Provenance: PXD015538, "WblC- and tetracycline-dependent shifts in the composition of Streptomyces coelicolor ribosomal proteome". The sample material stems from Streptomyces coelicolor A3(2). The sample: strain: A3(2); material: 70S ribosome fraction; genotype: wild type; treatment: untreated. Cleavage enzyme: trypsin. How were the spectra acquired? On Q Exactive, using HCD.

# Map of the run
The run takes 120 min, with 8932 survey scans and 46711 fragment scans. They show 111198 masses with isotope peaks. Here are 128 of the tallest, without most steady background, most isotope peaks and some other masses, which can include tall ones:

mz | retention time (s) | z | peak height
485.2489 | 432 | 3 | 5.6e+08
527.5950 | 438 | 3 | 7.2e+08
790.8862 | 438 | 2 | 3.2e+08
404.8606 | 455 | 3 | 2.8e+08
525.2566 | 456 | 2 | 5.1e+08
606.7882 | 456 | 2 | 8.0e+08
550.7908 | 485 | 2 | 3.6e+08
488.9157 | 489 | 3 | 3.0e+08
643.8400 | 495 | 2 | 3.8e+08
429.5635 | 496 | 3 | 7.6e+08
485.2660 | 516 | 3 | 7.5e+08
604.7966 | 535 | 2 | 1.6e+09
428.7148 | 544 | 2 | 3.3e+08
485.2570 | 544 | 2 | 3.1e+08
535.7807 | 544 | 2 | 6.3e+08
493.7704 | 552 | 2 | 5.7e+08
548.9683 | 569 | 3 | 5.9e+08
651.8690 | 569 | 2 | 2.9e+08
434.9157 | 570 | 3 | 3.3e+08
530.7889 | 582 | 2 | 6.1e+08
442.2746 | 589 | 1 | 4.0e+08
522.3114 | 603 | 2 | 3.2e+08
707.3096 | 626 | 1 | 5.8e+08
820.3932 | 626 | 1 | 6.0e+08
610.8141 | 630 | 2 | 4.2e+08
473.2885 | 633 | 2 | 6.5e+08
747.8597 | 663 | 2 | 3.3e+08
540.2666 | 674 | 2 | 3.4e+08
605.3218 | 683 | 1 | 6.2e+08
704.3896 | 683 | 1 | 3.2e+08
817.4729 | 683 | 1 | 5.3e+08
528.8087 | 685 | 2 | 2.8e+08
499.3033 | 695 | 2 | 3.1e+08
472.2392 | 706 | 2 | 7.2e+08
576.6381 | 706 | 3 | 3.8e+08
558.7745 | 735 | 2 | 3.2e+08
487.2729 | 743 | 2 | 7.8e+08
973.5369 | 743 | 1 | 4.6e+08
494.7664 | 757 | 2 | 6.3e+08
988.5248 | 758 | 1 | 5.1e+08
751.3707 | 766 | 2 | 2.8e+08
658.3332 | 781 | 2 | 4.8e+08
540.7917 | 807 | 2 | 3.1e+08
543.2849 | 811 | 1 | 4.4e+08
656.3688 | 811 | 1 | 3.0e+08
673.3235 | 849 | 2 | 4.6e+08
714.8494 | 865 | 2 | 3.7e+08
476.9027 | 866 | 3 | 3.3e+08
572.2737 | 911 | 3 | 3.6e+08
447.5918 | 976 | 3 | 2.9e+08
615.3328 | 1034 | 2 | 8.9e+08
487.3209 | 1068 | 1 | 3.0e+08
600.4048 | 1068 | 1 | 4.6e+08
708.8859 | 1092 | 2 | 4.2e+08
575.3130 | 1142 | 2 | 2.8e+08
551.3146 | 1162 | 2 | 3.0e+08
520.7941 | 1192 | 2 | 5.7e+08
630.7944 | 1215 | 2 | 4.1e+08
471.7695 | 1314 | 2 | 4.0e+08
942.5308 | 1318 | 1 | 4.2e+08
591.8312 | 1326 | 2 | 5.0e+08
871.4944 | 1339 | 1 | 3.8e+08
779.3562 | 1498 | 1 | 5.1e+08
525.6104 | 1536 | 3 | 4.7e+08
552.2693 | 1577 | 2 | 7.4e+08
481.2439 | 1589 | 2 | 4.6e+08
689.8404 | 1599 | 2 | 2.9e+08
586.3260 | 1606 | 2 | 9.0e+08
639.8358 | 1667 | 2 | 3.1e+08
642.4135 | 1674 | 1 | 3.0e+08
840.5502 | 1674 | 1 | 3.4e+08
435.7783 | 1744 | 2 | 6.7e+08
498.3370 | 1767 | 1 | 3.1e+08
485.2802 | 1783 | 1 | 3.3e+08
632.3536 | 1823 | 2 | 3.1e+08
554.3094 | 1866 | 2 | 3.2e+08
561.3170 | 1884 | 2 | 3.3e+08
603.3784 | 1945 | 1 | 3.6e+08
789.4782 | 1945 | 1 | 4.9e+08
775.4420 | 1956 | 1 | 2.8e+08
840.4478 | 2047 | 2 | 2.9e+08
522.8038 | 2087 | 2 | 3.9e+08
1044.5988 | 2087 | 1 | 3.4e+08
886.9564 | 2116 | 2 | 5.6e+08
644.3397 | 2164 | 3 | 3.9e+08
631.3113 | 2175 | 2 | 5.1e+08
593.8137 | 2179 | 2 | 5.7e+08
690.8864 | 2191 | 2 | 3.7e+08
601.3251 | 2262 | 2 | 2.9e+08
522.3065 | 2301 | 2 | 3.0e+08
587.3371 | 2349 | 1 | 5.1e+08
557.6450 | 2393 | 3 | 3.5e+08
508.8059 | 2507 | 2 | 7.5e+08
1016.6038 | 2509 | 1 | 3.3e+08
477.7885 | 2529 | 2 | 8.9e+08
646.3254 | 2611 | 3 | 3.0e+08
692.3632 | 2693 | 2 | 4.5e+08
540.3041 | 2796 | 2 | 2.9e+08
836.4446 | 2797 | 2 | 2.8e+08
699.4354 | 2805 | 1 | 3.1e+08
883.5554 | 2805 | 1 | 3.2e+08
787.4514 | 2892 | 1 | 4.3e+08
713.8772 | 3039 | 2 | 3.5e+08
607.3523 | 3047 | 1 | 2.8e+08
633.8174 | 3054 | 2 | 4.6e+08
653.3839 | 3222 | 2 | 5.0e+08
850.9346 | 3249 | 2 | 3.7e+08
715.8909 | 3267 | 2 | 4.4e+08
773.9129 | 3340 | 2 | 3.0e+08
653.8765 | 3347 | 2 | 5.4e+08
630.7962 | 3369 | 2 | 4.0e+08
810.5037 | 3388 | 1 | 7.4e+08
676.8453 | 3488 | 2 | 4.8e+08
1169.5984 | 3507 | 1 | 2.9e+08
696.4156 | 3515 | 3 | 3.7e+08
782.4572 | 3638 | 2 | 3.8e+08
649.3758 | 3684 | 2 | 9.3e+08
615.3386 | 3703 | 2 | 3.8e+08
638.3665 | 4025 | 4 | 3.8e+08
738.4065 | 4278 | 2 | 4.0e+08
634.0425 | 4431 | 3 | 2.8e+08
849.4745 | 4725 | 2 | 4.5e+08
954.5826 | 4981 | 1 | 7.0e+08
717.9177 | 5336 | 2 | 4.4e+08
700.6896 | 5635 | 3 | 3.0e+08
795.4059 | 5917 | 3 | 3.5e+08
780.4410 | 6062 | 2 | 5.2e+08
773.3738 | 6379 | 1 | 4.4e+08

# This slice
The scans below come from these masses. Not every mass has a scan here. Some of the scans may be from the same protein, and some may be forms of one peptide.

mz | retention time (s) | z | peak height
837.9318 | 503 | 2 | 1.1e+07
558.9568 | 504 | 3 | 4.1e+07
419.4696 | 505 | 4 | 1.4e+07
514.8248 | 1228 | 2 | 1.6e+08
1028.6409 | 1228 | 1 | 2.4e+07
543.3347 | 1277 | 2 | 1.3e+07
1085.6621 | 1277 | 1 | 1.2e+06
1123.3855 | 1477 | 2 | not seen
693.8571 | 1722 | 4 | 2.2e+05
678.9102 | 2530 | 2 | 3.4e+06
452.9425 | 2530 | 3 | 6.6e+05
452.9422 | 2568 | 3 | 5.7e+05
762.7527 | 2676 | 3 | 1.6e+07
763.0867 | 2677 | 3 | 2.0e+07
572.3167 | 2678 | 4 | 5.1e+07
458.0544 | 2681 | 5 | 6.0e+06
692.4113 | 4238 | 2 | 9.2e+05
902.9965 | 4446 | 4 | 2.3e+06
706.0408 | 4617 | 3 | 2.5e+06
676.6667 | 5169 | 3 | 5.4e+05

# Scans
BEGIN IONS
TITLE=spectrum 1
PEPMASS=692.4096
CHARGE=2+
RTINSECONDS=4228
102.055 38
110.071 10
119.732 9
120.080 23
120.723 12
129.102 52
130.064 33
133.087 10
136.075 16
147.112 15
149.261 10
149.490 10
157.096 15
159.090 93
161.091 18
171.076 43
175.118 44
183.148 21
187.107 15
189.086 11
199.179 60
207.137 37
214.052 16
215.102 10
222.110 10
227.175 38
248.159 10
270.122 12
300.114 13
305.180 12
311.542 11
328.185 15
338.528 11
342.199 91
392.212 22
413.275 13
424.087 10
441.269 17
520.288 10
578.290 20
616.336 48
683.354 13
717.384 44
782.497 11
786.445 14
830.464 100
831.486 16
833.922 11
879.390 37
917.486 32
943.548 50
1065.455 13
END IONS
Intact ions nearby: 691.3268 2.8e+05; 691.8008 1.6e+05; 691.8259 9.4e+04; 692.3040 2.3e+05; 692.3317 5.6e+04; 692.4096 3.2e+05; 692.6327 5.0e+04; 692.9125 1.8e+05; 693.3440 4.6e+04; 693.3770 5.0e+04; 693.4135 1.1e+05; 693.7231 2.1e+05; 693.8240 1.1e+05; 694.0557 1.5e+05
Labelled peaks:
175.118	y1
199.179	a2
227.175	b2
328.185	int(LDV)
342.199	b3
413.275	a4
441.269	b4
616.336	y6
717.384	y7
830.464	y8
943.548	y9
Peptide candidates:
1. LLDVIITPGVSTR - 99%
From: Membrane protein (SCO4242, Q9L0P9)

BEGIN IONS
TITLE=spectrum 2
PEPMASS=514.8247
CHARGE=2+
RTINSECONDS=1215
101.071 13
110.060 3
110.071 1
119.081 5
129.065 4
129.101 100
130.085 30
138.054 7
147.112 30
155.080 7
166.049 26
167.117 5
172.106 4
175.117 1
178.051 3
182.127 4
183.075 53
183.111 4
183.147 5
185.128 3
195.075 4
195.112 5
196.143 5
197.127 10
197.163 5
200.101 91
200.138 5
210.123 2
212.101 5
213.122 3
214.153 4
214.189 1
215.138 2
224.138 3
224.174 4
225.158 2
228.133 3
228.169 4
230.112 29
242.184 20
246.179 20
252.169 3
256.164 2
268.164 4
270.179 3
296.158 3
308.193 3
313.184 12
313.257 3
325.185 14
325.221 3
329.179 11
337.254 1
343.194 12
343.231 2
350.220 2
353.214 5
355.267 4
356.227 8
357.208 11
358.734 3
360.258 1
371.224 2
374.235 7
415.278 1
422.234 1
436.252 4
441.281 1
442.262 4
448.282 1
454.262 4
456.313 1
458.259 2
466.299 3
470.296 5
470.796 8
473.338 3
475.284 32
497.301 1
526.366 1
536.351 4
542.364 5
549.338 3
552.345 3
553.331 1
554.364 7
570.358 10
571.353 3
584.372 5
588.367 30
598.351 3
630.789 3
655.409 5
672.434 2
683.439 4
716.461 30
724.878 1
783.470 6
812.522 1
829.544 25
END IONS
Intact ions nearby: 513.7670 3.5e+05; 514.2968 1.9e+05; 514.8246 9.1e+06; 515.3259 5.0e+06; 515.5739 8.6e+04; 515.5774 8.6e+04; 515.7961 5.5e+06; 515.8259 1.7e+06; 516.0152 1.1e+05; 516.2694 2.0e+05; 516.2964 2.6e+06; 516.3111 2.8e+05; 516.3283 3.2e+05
Labelled peaks:
101.071	imm Q
129.101	y1-H2O
130.085	y1-NH3
147.112	y1
172.106	a2
183.075	b2-NH3
197.127	int(IT-H2O)
200.101	b2
200.138	int(QV-CO)
212.101	int(TQ-H2O)
214.189	int(LK-CO)
215.138	int(IT)
228.133	int(QV)
228.169	y2-H2O
230.112	int(TQ)
242.184	int(LK)
246.179	y2
296.158	b3-NH3
313.184	b3
325.185	int(ITQ-H2O)
325.221	int(KIT-H2O)
329.179	int(TQV)
343.194	int(ITQ)
343.231	int(KIT)
350.220	y6-NH3(2+)
355.267	int(LKI)
356.227	y3-H2O
357.208	y3-NH3
358.734	y6(2+)
374.235	y3
415.278	y7(2+)
441.281	b4
442.262	int(ITQV)
456.313	int(LKIT)
458.259	y4-NH3
470.296	y8-H2O(2+)
470.796	y8-NH3(2+)
475.284	y4
526.366	a5
536.351	b5-H2O
554.364	b5
570.358	y5-H2O
588.367	y5
655.409	b6
716.461	y6
783.470	b7
812.522	y7-NH3
829.544	y7
Peptide candidates:
1. AQLKITQVK - 99%
From: Large ribosomal subunit protein uL30 (rpmD, P46789)

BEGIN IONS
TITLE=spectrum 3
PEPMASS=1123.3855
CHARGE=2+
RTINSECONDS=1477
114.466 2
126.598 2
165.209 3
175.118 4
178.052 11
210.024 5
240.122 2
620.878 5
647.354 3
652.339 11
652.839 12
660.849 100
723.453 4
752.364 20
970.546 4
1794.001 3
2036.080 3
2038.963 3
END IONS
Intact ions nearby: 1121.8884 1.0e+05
Labelled peaks: none
Peptide candidates: no reliable match

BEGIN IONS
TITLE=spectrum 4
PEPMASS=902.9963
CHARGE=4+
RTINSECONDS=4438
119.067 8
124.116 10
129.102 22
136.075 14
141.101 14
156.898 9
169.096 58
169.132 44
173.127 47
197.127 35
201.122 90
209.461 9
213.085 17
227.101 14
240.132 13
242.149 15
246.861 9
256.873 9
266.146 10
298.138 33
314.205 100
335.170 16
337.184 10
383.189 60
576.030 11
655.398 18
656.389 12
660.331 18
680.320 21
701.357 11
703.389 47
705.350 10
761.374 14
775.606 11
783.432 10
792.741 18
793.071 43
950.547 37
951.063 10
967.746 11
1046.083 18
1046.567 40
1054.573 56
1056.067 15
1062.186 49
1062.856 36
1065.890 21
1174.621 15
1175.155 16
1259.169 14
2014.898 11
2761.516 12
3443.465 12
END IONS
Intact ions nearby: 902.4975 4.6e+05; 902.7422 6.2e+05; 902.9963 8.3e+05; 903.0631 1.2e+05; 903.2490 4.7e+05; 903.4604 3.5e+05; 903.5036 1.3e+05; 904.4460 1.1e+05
Labelled peaks:
173.127	a2
201.122	b2
240.132	int(APA)
242.149	int(AVA)
266.146	int(PAP)
298.138	int(PEA)
314.205	b3
337.184	int(APAP)
383.189	int(PVAD)
655.398	y5
703.389	y20(3+)
1046.083	y20-NH3(2+)
1054.573	y20(2+)
Peptide candidates:
1. SLLVPVADPEAPAPAAPPAVAPVLPGRPDADRPQVR with an M+2 precursor - 60%
2. something else - 40%
From: Membrane protein (SCO4242, Q9L0P9), if the peptide is right

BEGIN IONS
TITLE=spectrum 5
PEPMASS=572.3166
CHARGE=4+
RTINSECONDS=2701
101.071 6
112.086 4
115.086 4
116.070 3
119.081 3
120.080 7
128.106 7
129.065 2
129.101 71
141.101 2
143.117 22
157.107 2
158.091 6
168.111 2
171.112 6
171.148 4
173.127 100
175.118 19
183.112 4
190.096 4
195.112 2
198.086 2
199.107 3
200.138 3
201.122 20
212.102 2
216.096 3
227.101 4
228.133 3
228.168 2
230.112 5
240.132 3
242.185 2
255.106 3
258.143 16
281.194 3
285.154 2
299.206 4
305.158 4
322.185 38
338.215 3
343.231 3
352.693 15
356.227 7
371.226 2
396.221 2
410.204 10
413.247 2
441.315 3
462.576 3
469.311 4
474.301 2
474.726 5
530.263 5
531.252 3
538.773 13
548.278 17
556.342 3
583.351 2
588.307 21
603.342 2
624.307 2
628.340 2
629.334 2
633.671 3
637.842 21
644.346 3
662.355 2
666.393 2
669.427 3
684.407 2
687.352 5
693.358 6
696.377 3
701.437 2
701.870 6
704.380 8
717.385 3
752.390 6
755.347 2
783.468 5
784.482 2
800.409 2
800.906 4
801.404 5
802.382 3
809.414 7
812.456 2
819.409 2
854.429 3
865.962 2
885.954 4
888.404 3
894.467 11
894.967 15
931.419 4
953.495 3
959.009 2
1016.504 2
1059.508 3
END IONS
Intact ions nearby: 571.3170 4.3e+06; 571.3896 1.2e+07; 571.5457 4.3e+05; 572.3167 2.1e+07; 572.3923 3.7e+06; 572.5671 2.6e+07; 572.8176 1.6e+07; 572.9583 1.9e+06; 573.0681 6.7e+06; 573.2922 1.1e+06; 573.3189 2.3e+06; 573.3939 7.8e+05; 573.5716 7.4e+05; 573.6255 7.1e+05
Labelled peaks:
101.071	imm Q
112.086	imm R-NH3
120.080	imm F
143.117	int(LG-CO)
157.107	y1-H2O
158.091	y1-NH3
171.112	int(LG)
173.127	a2
175.118	y1
183.112	b2-H2O
198.086	int(NT-H2O)
199.107	int(PE-CO)
200.138	int(IN-CO)
201.122	b2
212.102	int(TQ-H2O)
216.096	int(NT)
227.101	int(PE)
228.133	int(IN)
228.168	int(VK)
230.112	int(TQ)
240.132	b3-H2O
242.185	int(LK)
258.143	b3
285.154	int(GIN)
299.206	int(GLK)
305.158	y2-NH3
322.185	y2
343.231	a4
352.693	y5(2+)
356.227	int(GLKG)
371.226	b4
410.204	y6(2+)
413.247	int(KGIN)
474.726	y7(2+)
530.263	y4-H2O
531.252	y4-NH3
538.773	y8(2+)
548.278	y4
556.342	b6
588.307	y9(2+)
637.842	y10(2+)
669.427	b7
687.352	y5-NH3
693.358	y11-NH3(2+)
701.870	y11(2+)
704.380	y5
752.390	y12(2+)
783.468	b8
800.409	y13-H2O(2+)
800.906	y13-NH3(2+)
801.404	y13-NH3(2+) M+1
802.382	y6-NH3
809.414	y13(2+)
819.409	y6
865.962	y14(2+)
885.954	y15-NH3(2+)
894.467	y15(2+)
894.967	y15(2+) M+1
931.419	y7-NH3
1059.508	y8-NH3
Peptide candidates:
1. SLGLKGINTQVVKEDRPEFR - 99%
From: Large ribosomal subunit protein uL30 (rpmD, P46789)

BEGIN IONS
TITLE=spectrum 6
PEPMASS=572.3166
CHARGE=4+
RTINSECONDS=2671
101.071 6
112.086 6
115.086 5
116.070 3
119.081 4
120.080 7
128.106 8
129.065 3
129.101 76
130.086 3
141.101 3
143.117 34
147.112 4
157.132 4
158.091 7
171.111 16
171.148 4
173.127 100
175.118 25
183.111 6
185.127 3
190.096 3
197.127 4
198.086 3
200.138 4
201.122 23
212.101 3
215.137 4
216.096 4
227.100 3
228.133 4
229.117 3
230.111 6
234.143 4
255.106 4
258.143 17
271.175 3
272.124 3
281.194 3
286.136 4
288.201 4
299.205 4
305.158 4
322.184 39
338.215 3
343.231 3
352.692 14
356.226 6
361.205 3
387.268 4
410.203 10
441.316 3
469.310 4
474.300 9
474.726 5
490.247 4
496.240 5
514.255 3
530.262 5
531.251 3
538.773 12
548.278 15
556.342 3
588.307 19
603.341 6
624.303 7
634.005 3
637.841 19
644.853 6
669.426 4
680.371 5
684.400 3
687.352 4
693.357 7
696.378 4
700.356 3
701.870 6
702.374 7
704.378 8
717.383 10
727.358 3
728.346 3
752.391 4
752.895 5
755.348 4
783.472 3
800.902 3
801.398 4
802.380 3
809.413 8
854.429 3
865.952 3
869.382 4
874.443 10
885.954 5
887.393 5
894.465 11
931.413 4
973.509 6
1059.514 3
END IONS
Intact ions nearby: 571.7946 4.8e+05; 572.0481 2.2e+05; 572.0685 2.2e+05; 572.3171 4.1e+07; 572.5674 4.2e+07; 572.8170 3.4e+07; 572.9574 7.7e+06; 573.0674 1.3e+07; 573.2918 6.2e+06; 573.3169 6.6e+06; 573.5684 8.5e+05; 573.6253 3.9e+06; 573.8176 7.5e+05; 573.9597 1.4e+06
The same precursor as scan 5. Shared peaks include scan 5's y8(2+), y9(2+), y10(2+), y11(2+), y12(2+), y13(2+), y14(2+) and y15(2+).
Labelled peaks:
101.071	imm Q
112.086	imm R-NH3
120.080	imm F
143.117	int(LG-CO)
158.091	y1-NH3
171.111	int(LG)
173.127	a2
175.118	y1
183.111	b2-H2O
198.086	int(NT-H2O)
200.138	int(IN-CO)
201.122	b2
212.101	int(TQ-H2O)
216.096	int(NT)
227.100	int(PE)
228.133	int(IN)
230.111	int(TQ)
258.143	b3
299.205	int(GLK)
305.158	y2-NH3
322.184	y2
352.692	y5(2+)
356.226	int(GLKG)
410.203	y6(2+)
474.726	y7(2+)
530.262	y4-H2O
531.251	y4-NH3
538.773	y8(2+)
548.278	y4
556.342	b6
588.307	y9(2+)
637.841	y10(2+)
669.426	b7
687.352	y5-NH3
693.357	y11-NH3(2+)
701.870	y11(2+)
702.374	y11(2+) M+1
704.378	y5
752.391	y12(2+)
752.895	y12(2+) M+1
783.472	b8
800.902	y13-NH3(2+)
801.398	y6-H2O
802.380	y6-NH3
809.413	y13(2+)
865.952	y14(2+)
885.954	y15-NH3(2+)
894.465	y15(2+)
931.413	y7-NH3
1059.514	y8-NH3
Peptide candidates:
1. SLGLKGINTQVVKEDRPEFR - 99%
From: Large ribosomal subunit protein uL30 (rpmD, P46789)

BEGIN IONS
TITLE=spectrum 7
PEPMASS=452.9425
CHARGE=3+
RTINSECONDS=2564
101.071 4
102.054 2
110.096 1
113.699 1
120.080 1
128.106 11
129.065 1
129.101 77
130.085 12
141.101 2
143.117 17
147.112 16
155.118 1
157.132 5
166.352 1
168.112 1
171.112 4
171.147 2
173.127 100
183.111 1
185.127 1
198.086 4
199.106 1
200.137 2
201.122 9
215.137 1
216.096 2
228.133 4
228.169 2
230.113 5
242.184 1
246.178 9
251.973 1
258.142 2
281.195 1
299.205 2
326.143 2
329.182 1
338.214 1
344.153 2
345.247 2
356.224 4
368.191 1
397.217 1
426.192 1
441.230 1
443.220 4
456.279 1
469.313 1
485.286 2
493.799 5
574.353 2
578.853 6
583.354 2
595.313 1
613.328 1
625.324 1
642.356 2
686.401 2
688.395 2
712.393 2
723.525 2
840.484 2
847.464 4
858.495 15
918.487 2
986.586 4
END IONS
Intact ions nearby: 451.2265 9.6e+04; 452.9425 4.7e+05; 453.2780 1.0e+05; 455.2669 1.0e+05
Compared with scan 5, this peptide measures about 929.43 Da lighter. Shared peaks include scan 5's b2 and b3. Moved by the same mass, divided by the ion's charge: scan 5's y10(2+) to 173.127 (y3(2+) here).
Labelled peaks:
101.071	imm Q
129.101	y1-H2O
130.085	y1-NH3
143.117	int(LG-CO)
147.112	y1
171.112	int(LG)
173.127	y3(2+)
183.111	b2-H2O
198.086	int(NT-H2O)
200.137	int(IN-CO)
201.122	b2
216.096	int(NT)
228.133	int(IN)
228.169	y2-H2O
230.113	int(TQ)
242.184	int(LK)
246.178	y2
258.142	b3
299.205	int(GLK)
326.143	int(NTQ-H2O)
329.182	int(INT)
344.153	int(NTQ)
345.247	y3
356.224	int(GLKG)
443.220	int(NTQV)
456.279	y4-NH3
485.286	y9-NH3(2+)
493.799	y9(2+)
574.353	y5
578.853	y11(2+)
688.395	y6
840.484	y8-H2O
858.495	y8
986.586	y9
Peptide candidates:
1. SLGLKGINTQVVK - 99%
From: Large ribosomal subunit protein uL30 (rpmD, P46789)

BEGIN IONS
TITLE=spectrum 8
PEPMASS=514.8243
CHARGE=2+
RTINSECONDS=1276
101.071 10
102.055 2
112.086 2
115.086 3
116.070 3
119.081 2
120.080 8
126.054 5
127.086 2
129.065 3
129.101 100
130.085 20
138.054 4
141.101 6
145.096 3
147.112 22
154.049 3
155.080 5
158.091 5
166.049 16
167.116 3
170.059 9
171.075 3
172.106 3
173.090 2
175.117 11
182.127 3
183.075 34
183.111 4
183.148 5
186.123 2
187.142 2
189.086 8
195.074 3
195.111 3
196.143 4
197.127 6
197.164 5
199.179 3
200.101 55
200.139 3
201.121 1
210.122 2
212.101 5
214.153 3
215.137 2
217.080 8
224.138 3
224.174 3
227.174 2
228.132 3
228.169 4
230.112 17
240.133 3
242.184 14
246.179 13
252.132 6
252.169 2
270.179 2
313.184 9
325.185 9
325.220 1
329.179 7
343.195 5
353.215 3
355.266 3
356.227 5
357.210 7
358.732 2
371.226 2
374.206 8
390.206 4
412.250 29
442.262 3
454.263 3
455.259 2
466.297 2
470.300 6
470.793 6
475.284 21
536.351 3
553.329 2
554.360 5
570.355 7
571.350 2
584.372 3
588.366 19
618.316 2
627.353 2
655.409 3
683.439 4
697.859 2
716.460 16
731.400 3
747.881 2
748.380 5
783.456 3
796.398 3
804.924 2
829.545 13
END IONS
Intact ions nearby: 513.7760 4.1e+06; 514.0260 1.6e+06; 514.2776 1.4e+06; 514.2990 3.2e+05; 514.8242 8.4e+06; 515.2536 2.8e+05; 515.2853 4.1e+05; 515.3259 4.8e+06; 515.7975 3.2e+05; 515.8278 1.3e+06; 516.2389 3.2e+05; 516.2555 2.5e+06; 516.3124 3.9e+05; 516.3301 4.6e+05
The same precursor as scan 2. Recurring here: that scan's b6, y1, y2, y4, y5, y6, y6(2+) and y7.
Labelled peaks:
101.071	imm Q
129.101	y1-H2O
130.085	y1-NH3
147.112	y1
172.106	a2
183.075	b2-NH3
200.101	b2
228.169	y2-H2O
246.179	y2
313.184	b3
325.185	int(ITQ-H2O)
329.179	int(TQV)
343.195	int(ITQ)
355.266	int(LKI)
356.227	y3-H2O
357.210	y3-NH3
358.732	y6(2+)
442.262	int(ITQV)
470.300	y8-H2O(2+)
470.793	y8-NH3(2+)
475.284	y4
536.351	b5-H2O
554.360	b5
570.355	y5-H2O
588.366	y5
655.409	b6
716.460	y6
829.545	y7
Peptide candidates:
1. AQLKITQVK - 99%
From: Large ribosomal subunit protein uL30 (rpmD, P46789)

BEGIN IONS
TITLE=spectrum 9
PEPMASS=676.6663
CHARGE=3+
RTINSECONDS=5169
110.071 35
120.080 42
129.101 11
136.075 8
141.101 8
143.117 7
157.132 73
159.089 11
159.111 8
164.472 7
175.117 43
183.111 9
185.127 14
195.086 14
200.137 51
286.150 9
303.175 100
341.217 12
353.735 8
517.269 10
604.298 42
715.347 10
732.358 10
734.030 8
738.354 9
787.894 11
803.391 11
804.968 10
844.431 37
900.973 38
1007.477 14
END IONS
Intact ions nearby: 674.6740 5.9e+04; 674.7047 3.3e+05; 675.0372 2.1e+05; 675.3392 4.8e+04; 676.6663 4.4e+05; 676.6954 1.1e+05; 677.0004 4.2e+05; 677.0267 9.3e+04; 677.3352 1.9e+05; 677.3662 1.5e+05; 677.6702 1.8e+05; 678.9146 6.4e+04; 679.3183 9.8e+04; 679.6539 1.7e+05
Labelled peaks:
110.071	imm H
120.080	imm F
157.132	a2
159.089	imm W
175.117	y1
185.127	b2
195.086	int(GH)
286.150	y2-NH3
303.175	y2
517.269	y4
604.298	y5
732.358	y6
803.391	y7
1007.477	y9
Peptide candidates:
1. AIDWLGHLDGFAQSVDQR - 99%
From: Oxygenase subunit (SCO5293, Q9XAE2)

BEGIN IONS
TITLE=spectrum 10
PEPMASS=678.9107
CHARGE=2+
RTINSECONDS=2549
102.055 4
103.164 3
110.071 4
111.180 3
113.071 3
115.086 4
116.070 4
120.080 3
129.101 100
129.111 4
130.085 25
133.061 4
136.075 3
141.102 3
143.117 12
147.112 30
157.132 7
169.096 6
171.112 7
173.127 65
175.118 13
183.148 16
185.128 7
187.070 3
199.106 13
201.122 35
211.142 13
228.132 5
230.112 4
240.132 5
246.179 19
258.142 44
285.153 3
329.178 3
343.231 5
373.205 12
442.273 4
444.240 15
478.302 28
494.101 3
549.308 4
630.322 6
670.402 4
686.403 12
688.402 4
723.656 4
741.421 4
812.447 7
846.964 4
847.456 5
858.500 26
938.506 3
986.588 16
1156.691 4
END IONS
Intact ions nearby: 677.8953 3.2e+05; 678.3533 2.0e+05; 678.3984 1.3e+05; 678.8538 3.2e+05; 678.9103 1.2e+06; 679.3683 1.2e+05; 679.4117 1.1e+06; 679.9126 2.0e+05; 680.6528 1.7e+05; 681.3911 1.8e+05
Same neutral mass as scan 7, in a different charge state and at about the same time. Shared peaks include that scan's b2, b3, y1, y2, y8 and y9.
Labelled peaks:
129.101	y1-H2O
130.085	y1-NH3
143.117	int(LG-CO)
147.112	y1
171.112	int(LG)
173.127	a2
201.122	b2
228.132	int(IN)
230.112	int(TQ)
240.132	b3-H2O
246.179	y2
258.142	b3
285.153	int(GIN)
329.178	int(INT)
670.402	prec-NH3(2+)
858.500	y8
986.588	y9
1156.691	y11
Peptide candidates:
1. SLGLKGINTQVVK - 99%
From: Large ribosomal subunit protein uL30 (rpmD, P46789)

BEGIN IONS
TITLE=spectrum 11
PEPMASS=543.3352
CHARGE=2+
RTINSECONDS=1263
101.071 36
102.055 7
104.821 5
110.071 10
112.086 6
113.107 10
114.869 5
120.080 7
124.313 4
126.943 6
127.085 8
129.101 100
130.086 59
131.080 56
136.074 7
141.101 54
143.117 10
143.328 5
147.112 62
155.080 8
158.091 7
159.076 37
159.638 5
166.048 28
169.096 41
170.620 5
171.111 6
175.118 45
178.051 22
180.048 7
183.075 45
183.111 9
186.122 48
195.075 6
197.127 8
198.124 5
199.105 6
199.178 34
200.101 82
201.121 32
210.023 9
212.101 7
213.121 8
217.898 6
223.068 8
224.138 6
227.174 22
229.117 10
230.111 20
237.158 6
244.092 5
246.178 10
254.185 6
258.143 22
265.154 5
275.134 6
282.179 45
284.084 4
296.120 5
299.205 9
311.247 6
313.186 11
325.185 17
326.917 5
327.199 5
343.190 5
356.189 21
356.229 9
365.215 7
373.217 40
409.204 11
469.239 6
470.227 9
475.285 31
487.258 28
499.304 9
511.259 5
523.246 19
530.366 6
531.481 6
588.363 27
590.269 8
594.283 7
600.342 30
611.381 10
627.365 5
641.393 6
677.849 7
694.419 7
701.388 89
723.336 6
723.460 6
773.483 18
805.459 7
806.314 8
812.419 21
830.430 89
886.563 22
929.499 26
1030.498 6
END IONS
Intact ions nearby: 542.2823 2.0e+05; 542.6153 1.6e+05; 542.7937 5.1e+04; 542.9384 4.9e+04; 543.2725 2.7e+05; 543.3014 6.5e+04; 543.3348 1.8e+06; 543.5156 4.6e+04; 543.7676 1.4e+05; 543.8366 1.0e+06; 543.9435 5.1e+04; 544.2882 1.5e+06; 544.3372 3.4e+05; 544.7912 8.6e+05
Relative to scan 2, this peptide measures about 57.02 Da heavier. Shared peaks include scan 2's b2, b3, y1, y2, y4 and y5. Moved by the same mass: scan 2's b5 to 611.381, y6 to 773.483, y7 to 886.563.
Labelled peaks:
101.071	imm Q
129.101	y1-H2O
130.086	y1-NH3
147.112	y1
183.075	b2-NH3
200.101	b2
246.178	y2
313.186	b3
356.229	y3-H2O
475.285	y4
499.304	y8-NH3(2+)
588.363	y5
611.381	b5
694.419	b6-H2O
773.483	y6
886.563	y7
Peptide candidates:
1. AQLK(+57.02)ITQVK - 90%
From: Large ribosomal subunit protein uL30 (rpmD, P46789)

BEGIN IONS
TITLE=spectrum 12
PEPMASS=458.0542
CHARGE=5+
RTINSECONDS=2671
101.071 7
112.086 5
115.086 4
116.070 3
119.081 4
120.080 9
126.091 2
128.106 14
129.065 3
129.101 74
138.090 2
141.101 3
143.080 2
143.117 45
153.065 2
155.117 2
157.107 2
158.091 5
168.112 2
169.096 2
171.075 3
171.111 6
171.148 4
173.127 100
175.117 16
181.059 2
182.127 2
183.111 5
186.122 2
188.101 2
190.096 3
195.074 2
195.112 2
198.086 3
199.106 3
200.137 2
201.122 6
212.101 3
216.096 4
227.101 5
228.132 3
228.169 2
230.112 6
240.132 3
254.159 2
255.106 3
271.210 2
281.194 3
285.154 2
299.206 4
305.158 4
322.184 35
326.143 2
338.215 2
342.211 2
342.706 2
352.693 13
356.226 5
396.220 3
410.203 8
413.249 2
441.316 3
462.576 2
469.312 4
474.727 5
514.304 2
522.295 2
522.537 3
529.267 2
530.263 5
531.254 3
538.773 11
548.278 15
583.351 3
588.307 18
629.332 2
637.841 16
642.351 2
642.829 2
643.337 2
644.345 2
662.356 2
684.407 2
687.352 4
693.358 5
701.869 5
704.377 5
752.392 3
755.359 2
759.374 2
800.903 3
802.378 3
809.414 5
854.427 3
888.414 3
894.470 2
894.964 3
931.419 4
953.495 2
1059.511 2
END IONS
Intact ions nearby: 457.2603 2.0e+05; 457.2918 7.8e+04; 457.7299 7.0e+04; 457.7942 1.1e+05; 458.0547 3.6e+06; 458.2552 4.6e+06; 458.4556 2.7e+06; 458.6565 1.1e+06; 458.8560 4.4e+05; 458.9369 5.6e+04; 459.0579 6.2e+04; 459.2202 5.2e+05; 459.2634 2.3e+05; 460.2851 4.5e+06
Same neutral mass as scan 5, at another charge. Recurring here: scan 5's y7(2+), y8(2+), y9(2+), y10(2+), y11(2+), y12(2+), y13(2+) and y15(2+).
Labelled peaks:
101.071	imm Q
112.086	imm R-NH3
120.080	imm F
143.117	int(LG-CO)
157.107	y1-H2O
158.091	y1-NH3
171.111	int(LG)
173.127	a2
175.117	y1
183.111	b2-H2O
186.122	int(KG)
188.101	int(NT-CO)
198.086	int(NT-H2O)
199.106	int(PE-CO)
200.137	int(IN-CO)
201.122	b2
212.101	int(TQ-H2O)
216.096	int(NT)
227.101	int(PE)
228.132	int(IN)
228.169	int(VK)
230.112	int(TQ)
240.132	b3-H2O
254.159	int(RP)
285.154	int(GIN)
299.206	int(GLK)
305.158	y2-NH3
322.184	y2
352.693	y5(2+)
356.226	int(GLKG)
410.203	y6(2+)
413.249	int(KGIN)
474.727	y7(2+)
529.267	int(KEDR)
530.263	y4-H2O
531.254	y4-NH3
538.773	y8(2+)
548.278	y4
588.307	y9(2+)
629.332	y10-NH3(2+)
637.841	y10(2+)
687.352	y5-NH3
693.358	y11-NH3(2+)
701.869	y11(2+)
704.377	y5
752.392	y12(2+)
800.903	y13-NH3(2+)
802.378	y6-NH3
809.414	y13(2+)
894.470	y15(2+)
894.964	y15(2+) M+1
931.419	y7-NH3
1059.511	y8-NH3
Peptide candidates:
1. SLGLKGINTQVVKEDRPEFR - 99%
From: Large ribosomal subunit protein uL30 (rpmD, P46789)

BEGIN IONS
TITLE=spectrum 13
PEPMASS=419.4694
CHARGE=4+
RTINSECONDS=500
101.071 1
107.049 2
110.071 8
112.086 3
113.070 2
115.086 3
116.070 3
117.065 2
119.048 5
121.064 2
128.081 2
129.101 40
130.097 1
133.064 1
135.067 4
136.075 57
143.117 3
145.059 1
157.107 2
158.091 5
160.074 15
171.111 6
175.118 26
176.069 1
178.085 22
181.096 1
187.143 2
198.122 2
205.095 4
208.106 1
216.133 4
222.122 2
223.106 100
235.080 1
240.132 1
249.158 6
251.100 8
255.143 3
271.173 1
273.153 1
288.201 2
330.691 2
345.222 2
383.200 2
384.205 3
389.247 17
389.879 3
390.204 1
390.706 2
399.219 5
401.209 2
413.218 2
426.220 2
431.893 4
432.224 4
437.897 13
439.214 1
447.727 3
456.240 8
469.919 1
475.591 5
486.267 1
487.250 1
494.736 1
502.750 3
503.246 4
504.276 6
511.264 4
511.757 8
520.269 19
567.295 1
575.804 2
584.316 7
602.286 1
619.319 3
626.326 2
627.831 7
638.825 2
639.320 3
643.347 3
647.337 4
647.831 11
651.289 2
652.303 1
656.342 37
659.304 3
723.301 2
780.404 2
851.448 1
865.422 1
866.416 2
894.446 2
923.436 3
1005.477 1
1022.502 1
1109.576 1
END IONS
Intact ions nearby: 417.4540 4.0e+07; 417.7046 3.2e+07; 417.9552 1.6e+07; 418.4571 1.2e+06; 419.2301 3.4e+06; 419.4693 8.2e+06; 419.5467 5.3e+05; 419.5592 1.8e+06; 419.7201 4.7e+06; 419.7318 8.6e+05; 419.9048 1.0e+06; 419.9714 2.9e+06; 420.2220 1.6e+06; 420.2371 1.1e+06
Labelled peaks:
101.071	imm Q
110.071	imm H
112.086	imm R-NH3
117.065	int(GS-CO)
136.075	imm Y
143.117	int(IG-CO)
145.059	int(GS)
157.107	y1-H2O
158.091	y1-NH3
171.111	int(IG)
175.118	y1
198.122	int(SK-H2O)
216.133	int(SK)
223.106	a2
251.100	b2
255.143	int(GSK-H2O)
271.173	y2-NH3
273.153	int(GSK)
288.201	y2
330.691	y5(2+)
389.247	y3
389.879	y9(3+)
390.706	y6-NH3(2+)
399.219	y6(2+)
401.209	int(GSKQ)
437.897	y11(3+)
447.727	y7-NH3(2+)
456.240	y7(2+)
475.591	y12(3+)
486.267	y4-H2O
487.250	y4-NH3
504.276	y4
511.264	y8-H2O(2+)
511.757	y8-NH3(2+)
520.269	y8(2+)
575.804	y9-NH3(2+)
584.316	y9(2+)
619.319	y10-NH3(2+)
627.831	y10(2+)
643.347	y5-NH3
647.337	y11-H2O(2+)
647.831	y11-NH3(2+)
656.342	y11(2+)
780.404	y6-NH3
894.446	y7-NH3
1022.502	y8-NH3
Peptide candidates:
1. SYIGSKQNHRDTLR - 99%
From: Large ribosomal subunit protein uL30 (rpmD, P46789)

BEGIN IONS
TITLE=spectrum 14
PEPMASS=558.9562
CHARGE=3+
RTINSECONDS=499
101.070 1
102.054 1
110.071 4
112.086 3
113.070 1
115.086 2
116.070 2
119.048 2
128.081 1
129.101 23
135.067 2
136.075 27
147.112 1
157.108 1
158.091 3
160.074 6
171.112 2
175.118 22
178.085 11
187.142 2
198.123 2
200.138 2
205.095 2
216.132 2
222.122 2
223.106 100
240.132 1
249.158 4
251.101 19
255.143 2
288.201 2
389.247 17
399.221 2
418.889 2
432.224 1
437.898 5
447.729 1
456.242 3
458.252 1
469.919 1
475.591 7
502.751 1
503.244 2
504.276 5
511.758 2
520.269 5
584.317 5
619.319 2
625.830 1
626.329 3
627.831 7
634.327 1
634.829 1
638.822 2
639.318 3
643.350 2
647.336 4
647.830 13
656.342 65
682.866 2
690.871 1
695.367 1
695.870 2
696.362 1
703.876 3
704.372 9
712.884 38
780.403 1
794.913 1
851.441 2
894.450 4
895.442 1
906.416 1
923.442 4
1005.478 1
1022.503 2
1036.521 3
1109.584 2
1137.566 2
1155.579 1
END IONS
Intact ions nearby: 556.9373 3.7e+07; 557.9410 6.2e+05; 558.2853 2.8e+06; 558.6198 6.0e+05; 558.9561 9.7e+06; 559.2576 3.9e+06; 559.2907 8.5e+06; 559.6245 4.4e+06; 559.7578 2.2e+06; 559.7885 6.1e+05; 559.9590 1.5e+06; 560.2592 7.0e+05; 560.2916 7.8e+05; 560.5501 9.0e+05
Same neutral mass as scan 13, at another charge and at about the same time. Recurring here: that scan's y6(2+), y7(2+), y8(2+), y9(2+), y10(2+), y11(2+), y11(3+) and y12(3+).
Labelled peaks:
101.070	imm Q
110.071	imm H
112.086	imm R-NH3
136.075	imm Y
157.108	y1-H2O
158.091	y1-NH3
171.112	int(IG)
175.118	y1
198.123	int(SK-H2O)
216.132	int(SK)
223.106	a2
251.101	b2
288.201	y2
389.247	y3
399.221	y6(2+)
437.898	y11(3+)
447.729	y7-NH3(2+)
456.242	y7(2+)
475.591	y12(3+)
504.276	y4
511.758	y8-NH3(2+)
520.269	y8(2+)
584.317	y9(2+)
619.319	y10-NH3(2+)
627.831	y10(2+)
643.350	y5-NH3
647.336	y11-H2O(2+)
647.830	y11-NH3(2+)
656.342	y11(2+)
703.876	y12-H2O(2+)
704.372	y12-NH3(2+)
712.884	y12(2+)
780.403	y6-NH3
894.450	y7-NH3
1022.503	y8-NH3
Peptide candidates:
1. SYIGSKQNHRDTLR - 99%
From: Large ribosomal subunit protein uL30 (rpmD, P46789)

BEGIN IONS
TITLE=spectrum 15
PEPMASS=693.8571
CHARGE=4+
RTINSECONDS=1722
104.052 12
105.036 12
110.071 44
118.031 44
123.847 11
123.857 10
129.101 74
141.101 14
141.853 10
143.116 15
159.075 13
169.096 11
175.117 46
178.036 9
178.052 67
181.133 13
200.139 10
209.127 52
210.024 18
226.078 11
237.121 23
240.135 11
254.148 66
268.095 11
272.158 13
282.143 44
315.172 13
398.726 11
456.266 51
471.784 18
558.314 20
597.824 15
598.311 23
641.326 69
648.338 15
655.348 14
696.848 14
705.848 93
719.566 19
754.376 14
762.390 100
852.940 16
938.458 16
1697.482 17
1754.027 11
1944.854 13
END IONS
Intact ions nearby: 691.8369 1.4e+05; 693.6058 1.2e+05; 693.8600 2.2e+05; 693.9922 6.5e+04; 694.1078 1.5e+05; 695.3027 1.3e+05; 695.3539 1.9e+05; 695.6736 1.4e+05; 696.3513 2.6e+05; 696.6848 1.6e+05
Labelled peaks:
159.075	b2
175.117	y1
315.172	b3
648.338	y11(2+)
655.348	b7
938.458	b10
Peptide candidates:
1. TGRPATAPADEPAGAIGENPTLPQQRR with an M+1 precursor - 60%
2. something else - 40%
From: Membrane protein (SCO4242, Q9L0P9), if the peptide is right

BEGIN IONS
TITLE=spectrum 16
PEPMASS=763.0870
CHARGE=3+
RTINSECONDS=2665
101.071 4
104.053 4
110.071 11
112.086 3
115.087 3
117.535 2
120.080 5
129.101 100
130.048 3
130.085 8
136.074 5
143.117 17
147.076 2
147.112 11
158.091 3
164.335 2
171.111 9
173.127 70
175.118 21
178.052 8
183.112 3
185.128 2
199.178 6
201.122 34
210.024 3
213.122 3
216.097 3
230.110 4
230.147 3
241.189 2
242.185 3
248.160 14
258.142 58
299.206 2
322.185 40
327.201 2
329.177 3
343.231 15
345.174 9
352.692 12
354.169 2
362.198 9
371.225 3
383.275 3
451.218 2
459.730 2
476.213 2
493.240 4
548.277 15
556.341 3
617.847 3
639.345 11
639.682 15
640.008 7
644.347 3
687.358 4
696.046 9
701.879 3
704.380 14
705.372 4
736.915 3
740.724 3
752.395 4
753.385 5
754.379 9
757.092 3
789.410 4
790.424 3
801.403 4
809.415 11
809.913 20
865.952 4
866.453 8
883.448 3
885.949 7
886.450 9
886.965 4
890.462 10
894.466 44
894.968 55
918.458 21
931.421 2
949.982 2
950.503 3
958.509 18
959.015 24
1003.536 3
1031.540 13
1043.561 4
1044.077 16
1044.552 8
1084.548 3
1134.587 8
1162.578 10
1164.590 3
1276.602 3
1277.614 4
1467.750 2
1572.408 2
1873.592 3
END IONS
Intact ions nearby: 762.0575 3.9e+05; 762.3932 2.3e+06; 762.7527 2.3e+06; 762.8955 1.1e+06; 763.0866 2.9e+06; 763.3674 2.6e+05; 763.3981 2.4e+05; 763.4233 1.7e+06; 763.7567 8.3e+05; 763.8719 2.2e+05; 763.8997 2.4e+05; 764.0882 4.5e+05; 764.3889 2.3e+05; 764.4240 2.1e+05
Labelled peaks:
101.071	imm Q
112.086	imm R-NH3
120.080	imm F
158.091	y1-NH3
173.127	a2
175.118	y1
183.112	b2-H2O
201.122	b2
230.147	a3
258.142	b3
299.206	int(GLK)
322.185	y2
327.201	int(QVV)
329.177	int(INT)
343.231	a4
352.692	y5(2+)
371.225	b4
548.277	y4
556.341	b6
687.358	y5-NH3
696.046	y18(3+)
704.380	y5
752.395	y12(2+)
809.415	y13(2+)
809.913	y13(2+) M+1
865.952	y14(2+)
866.453	y14(2+) M+1
885.949	y15-NH3(2+)
886.450	y15-NH3(2+) M+1
894.466	y15(2+)
894.968	y15(2+) M+1
931.421	y7-NH3
958.509	y16(2+)
959.015	y16(2+) M+1
1043.561	y18(2+)
Peptide candidates:
1. SLGLKGINTQVVKEDRPEFR with an M+1 precursor - 99%
From: Large ribosomal subunit protein uL30 (rpmD, P46789)

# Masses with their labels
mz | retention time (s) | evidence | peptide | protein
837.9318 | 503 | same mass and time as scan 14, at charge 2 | SYIGSKQNHRDTLR | rpmD
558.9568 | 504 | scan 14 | SYIGSKQNHRDTLR | rpmD
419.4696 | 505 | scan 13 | SYIGSKQNHRDTLR | rpmD
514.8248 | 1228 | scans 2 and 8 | AQLKITQVK | rpmD
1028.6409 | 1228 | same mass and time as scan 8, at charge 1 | AQLKITQVK | rpmD
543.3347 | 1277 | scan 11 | AQLK(+57.02)ITQVK | rpmD
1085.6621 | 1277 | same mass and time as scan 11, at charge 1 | AQLK(+57.02)ITQVK | rpmD
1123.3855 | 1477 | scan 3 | unassigned | -
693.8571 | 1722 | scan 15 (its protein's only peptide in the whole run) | TGRPATAPADEPAGAIGENPTLPQQRR with an M+1 precursor (uncertain) | Membrane protein (Q9L0P9), if the peptide is right (rests on one peptide)
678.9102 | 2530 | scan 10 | SLGLKGINTQVVK | rpmD
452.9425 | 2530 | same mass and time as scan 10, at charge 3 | SLGLKGINTQVVK | rpmD
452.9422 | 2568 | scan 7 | SLGLKGINTQVVK | rpmD
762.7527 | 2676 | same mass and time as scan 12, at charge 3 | SLGLKGINTQVVKEDRPEFR | rpmD
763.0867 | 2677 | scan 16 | SLGLKGINTQVVKEDRPEFR with an M+1 precursor | rpmD
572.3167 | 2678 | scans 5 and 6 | SLGLKGINTQVVKEDRPEFR | rpmD
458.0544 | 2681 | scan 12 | SLGLKGINTQVVKEDRPEFR | rpmD
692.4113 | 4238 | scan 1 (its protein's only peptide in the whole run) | LLDVIITPGVSTR | Membrane protein (Q9L0P9) (rests on one peptide)
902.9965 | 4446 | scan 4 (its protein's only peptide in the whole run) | SLLVPVADPEAPAPAAPPAVAPVLPGRPDADRPQVR with an M+2 precursor (uncertain) | Membrane protein (Q9L0P9), if the peptide is right (rests on one peptide)
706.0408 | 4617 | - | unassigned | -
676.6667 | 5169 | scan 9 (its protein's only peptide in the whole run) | AIDWLGHLDGFAQSVDQR | Oxygenase subunit (Q9XAE2) (rests on one peptide)

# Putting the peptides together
- Scans 2, 5, 6, 7, 8, 10, 11, 12, 13, 14 and 16: 4 peptides of Large ribosomal subunit protein uL30 (rpmD, P46789). These scans cover residues 2-44 of its 60 residues.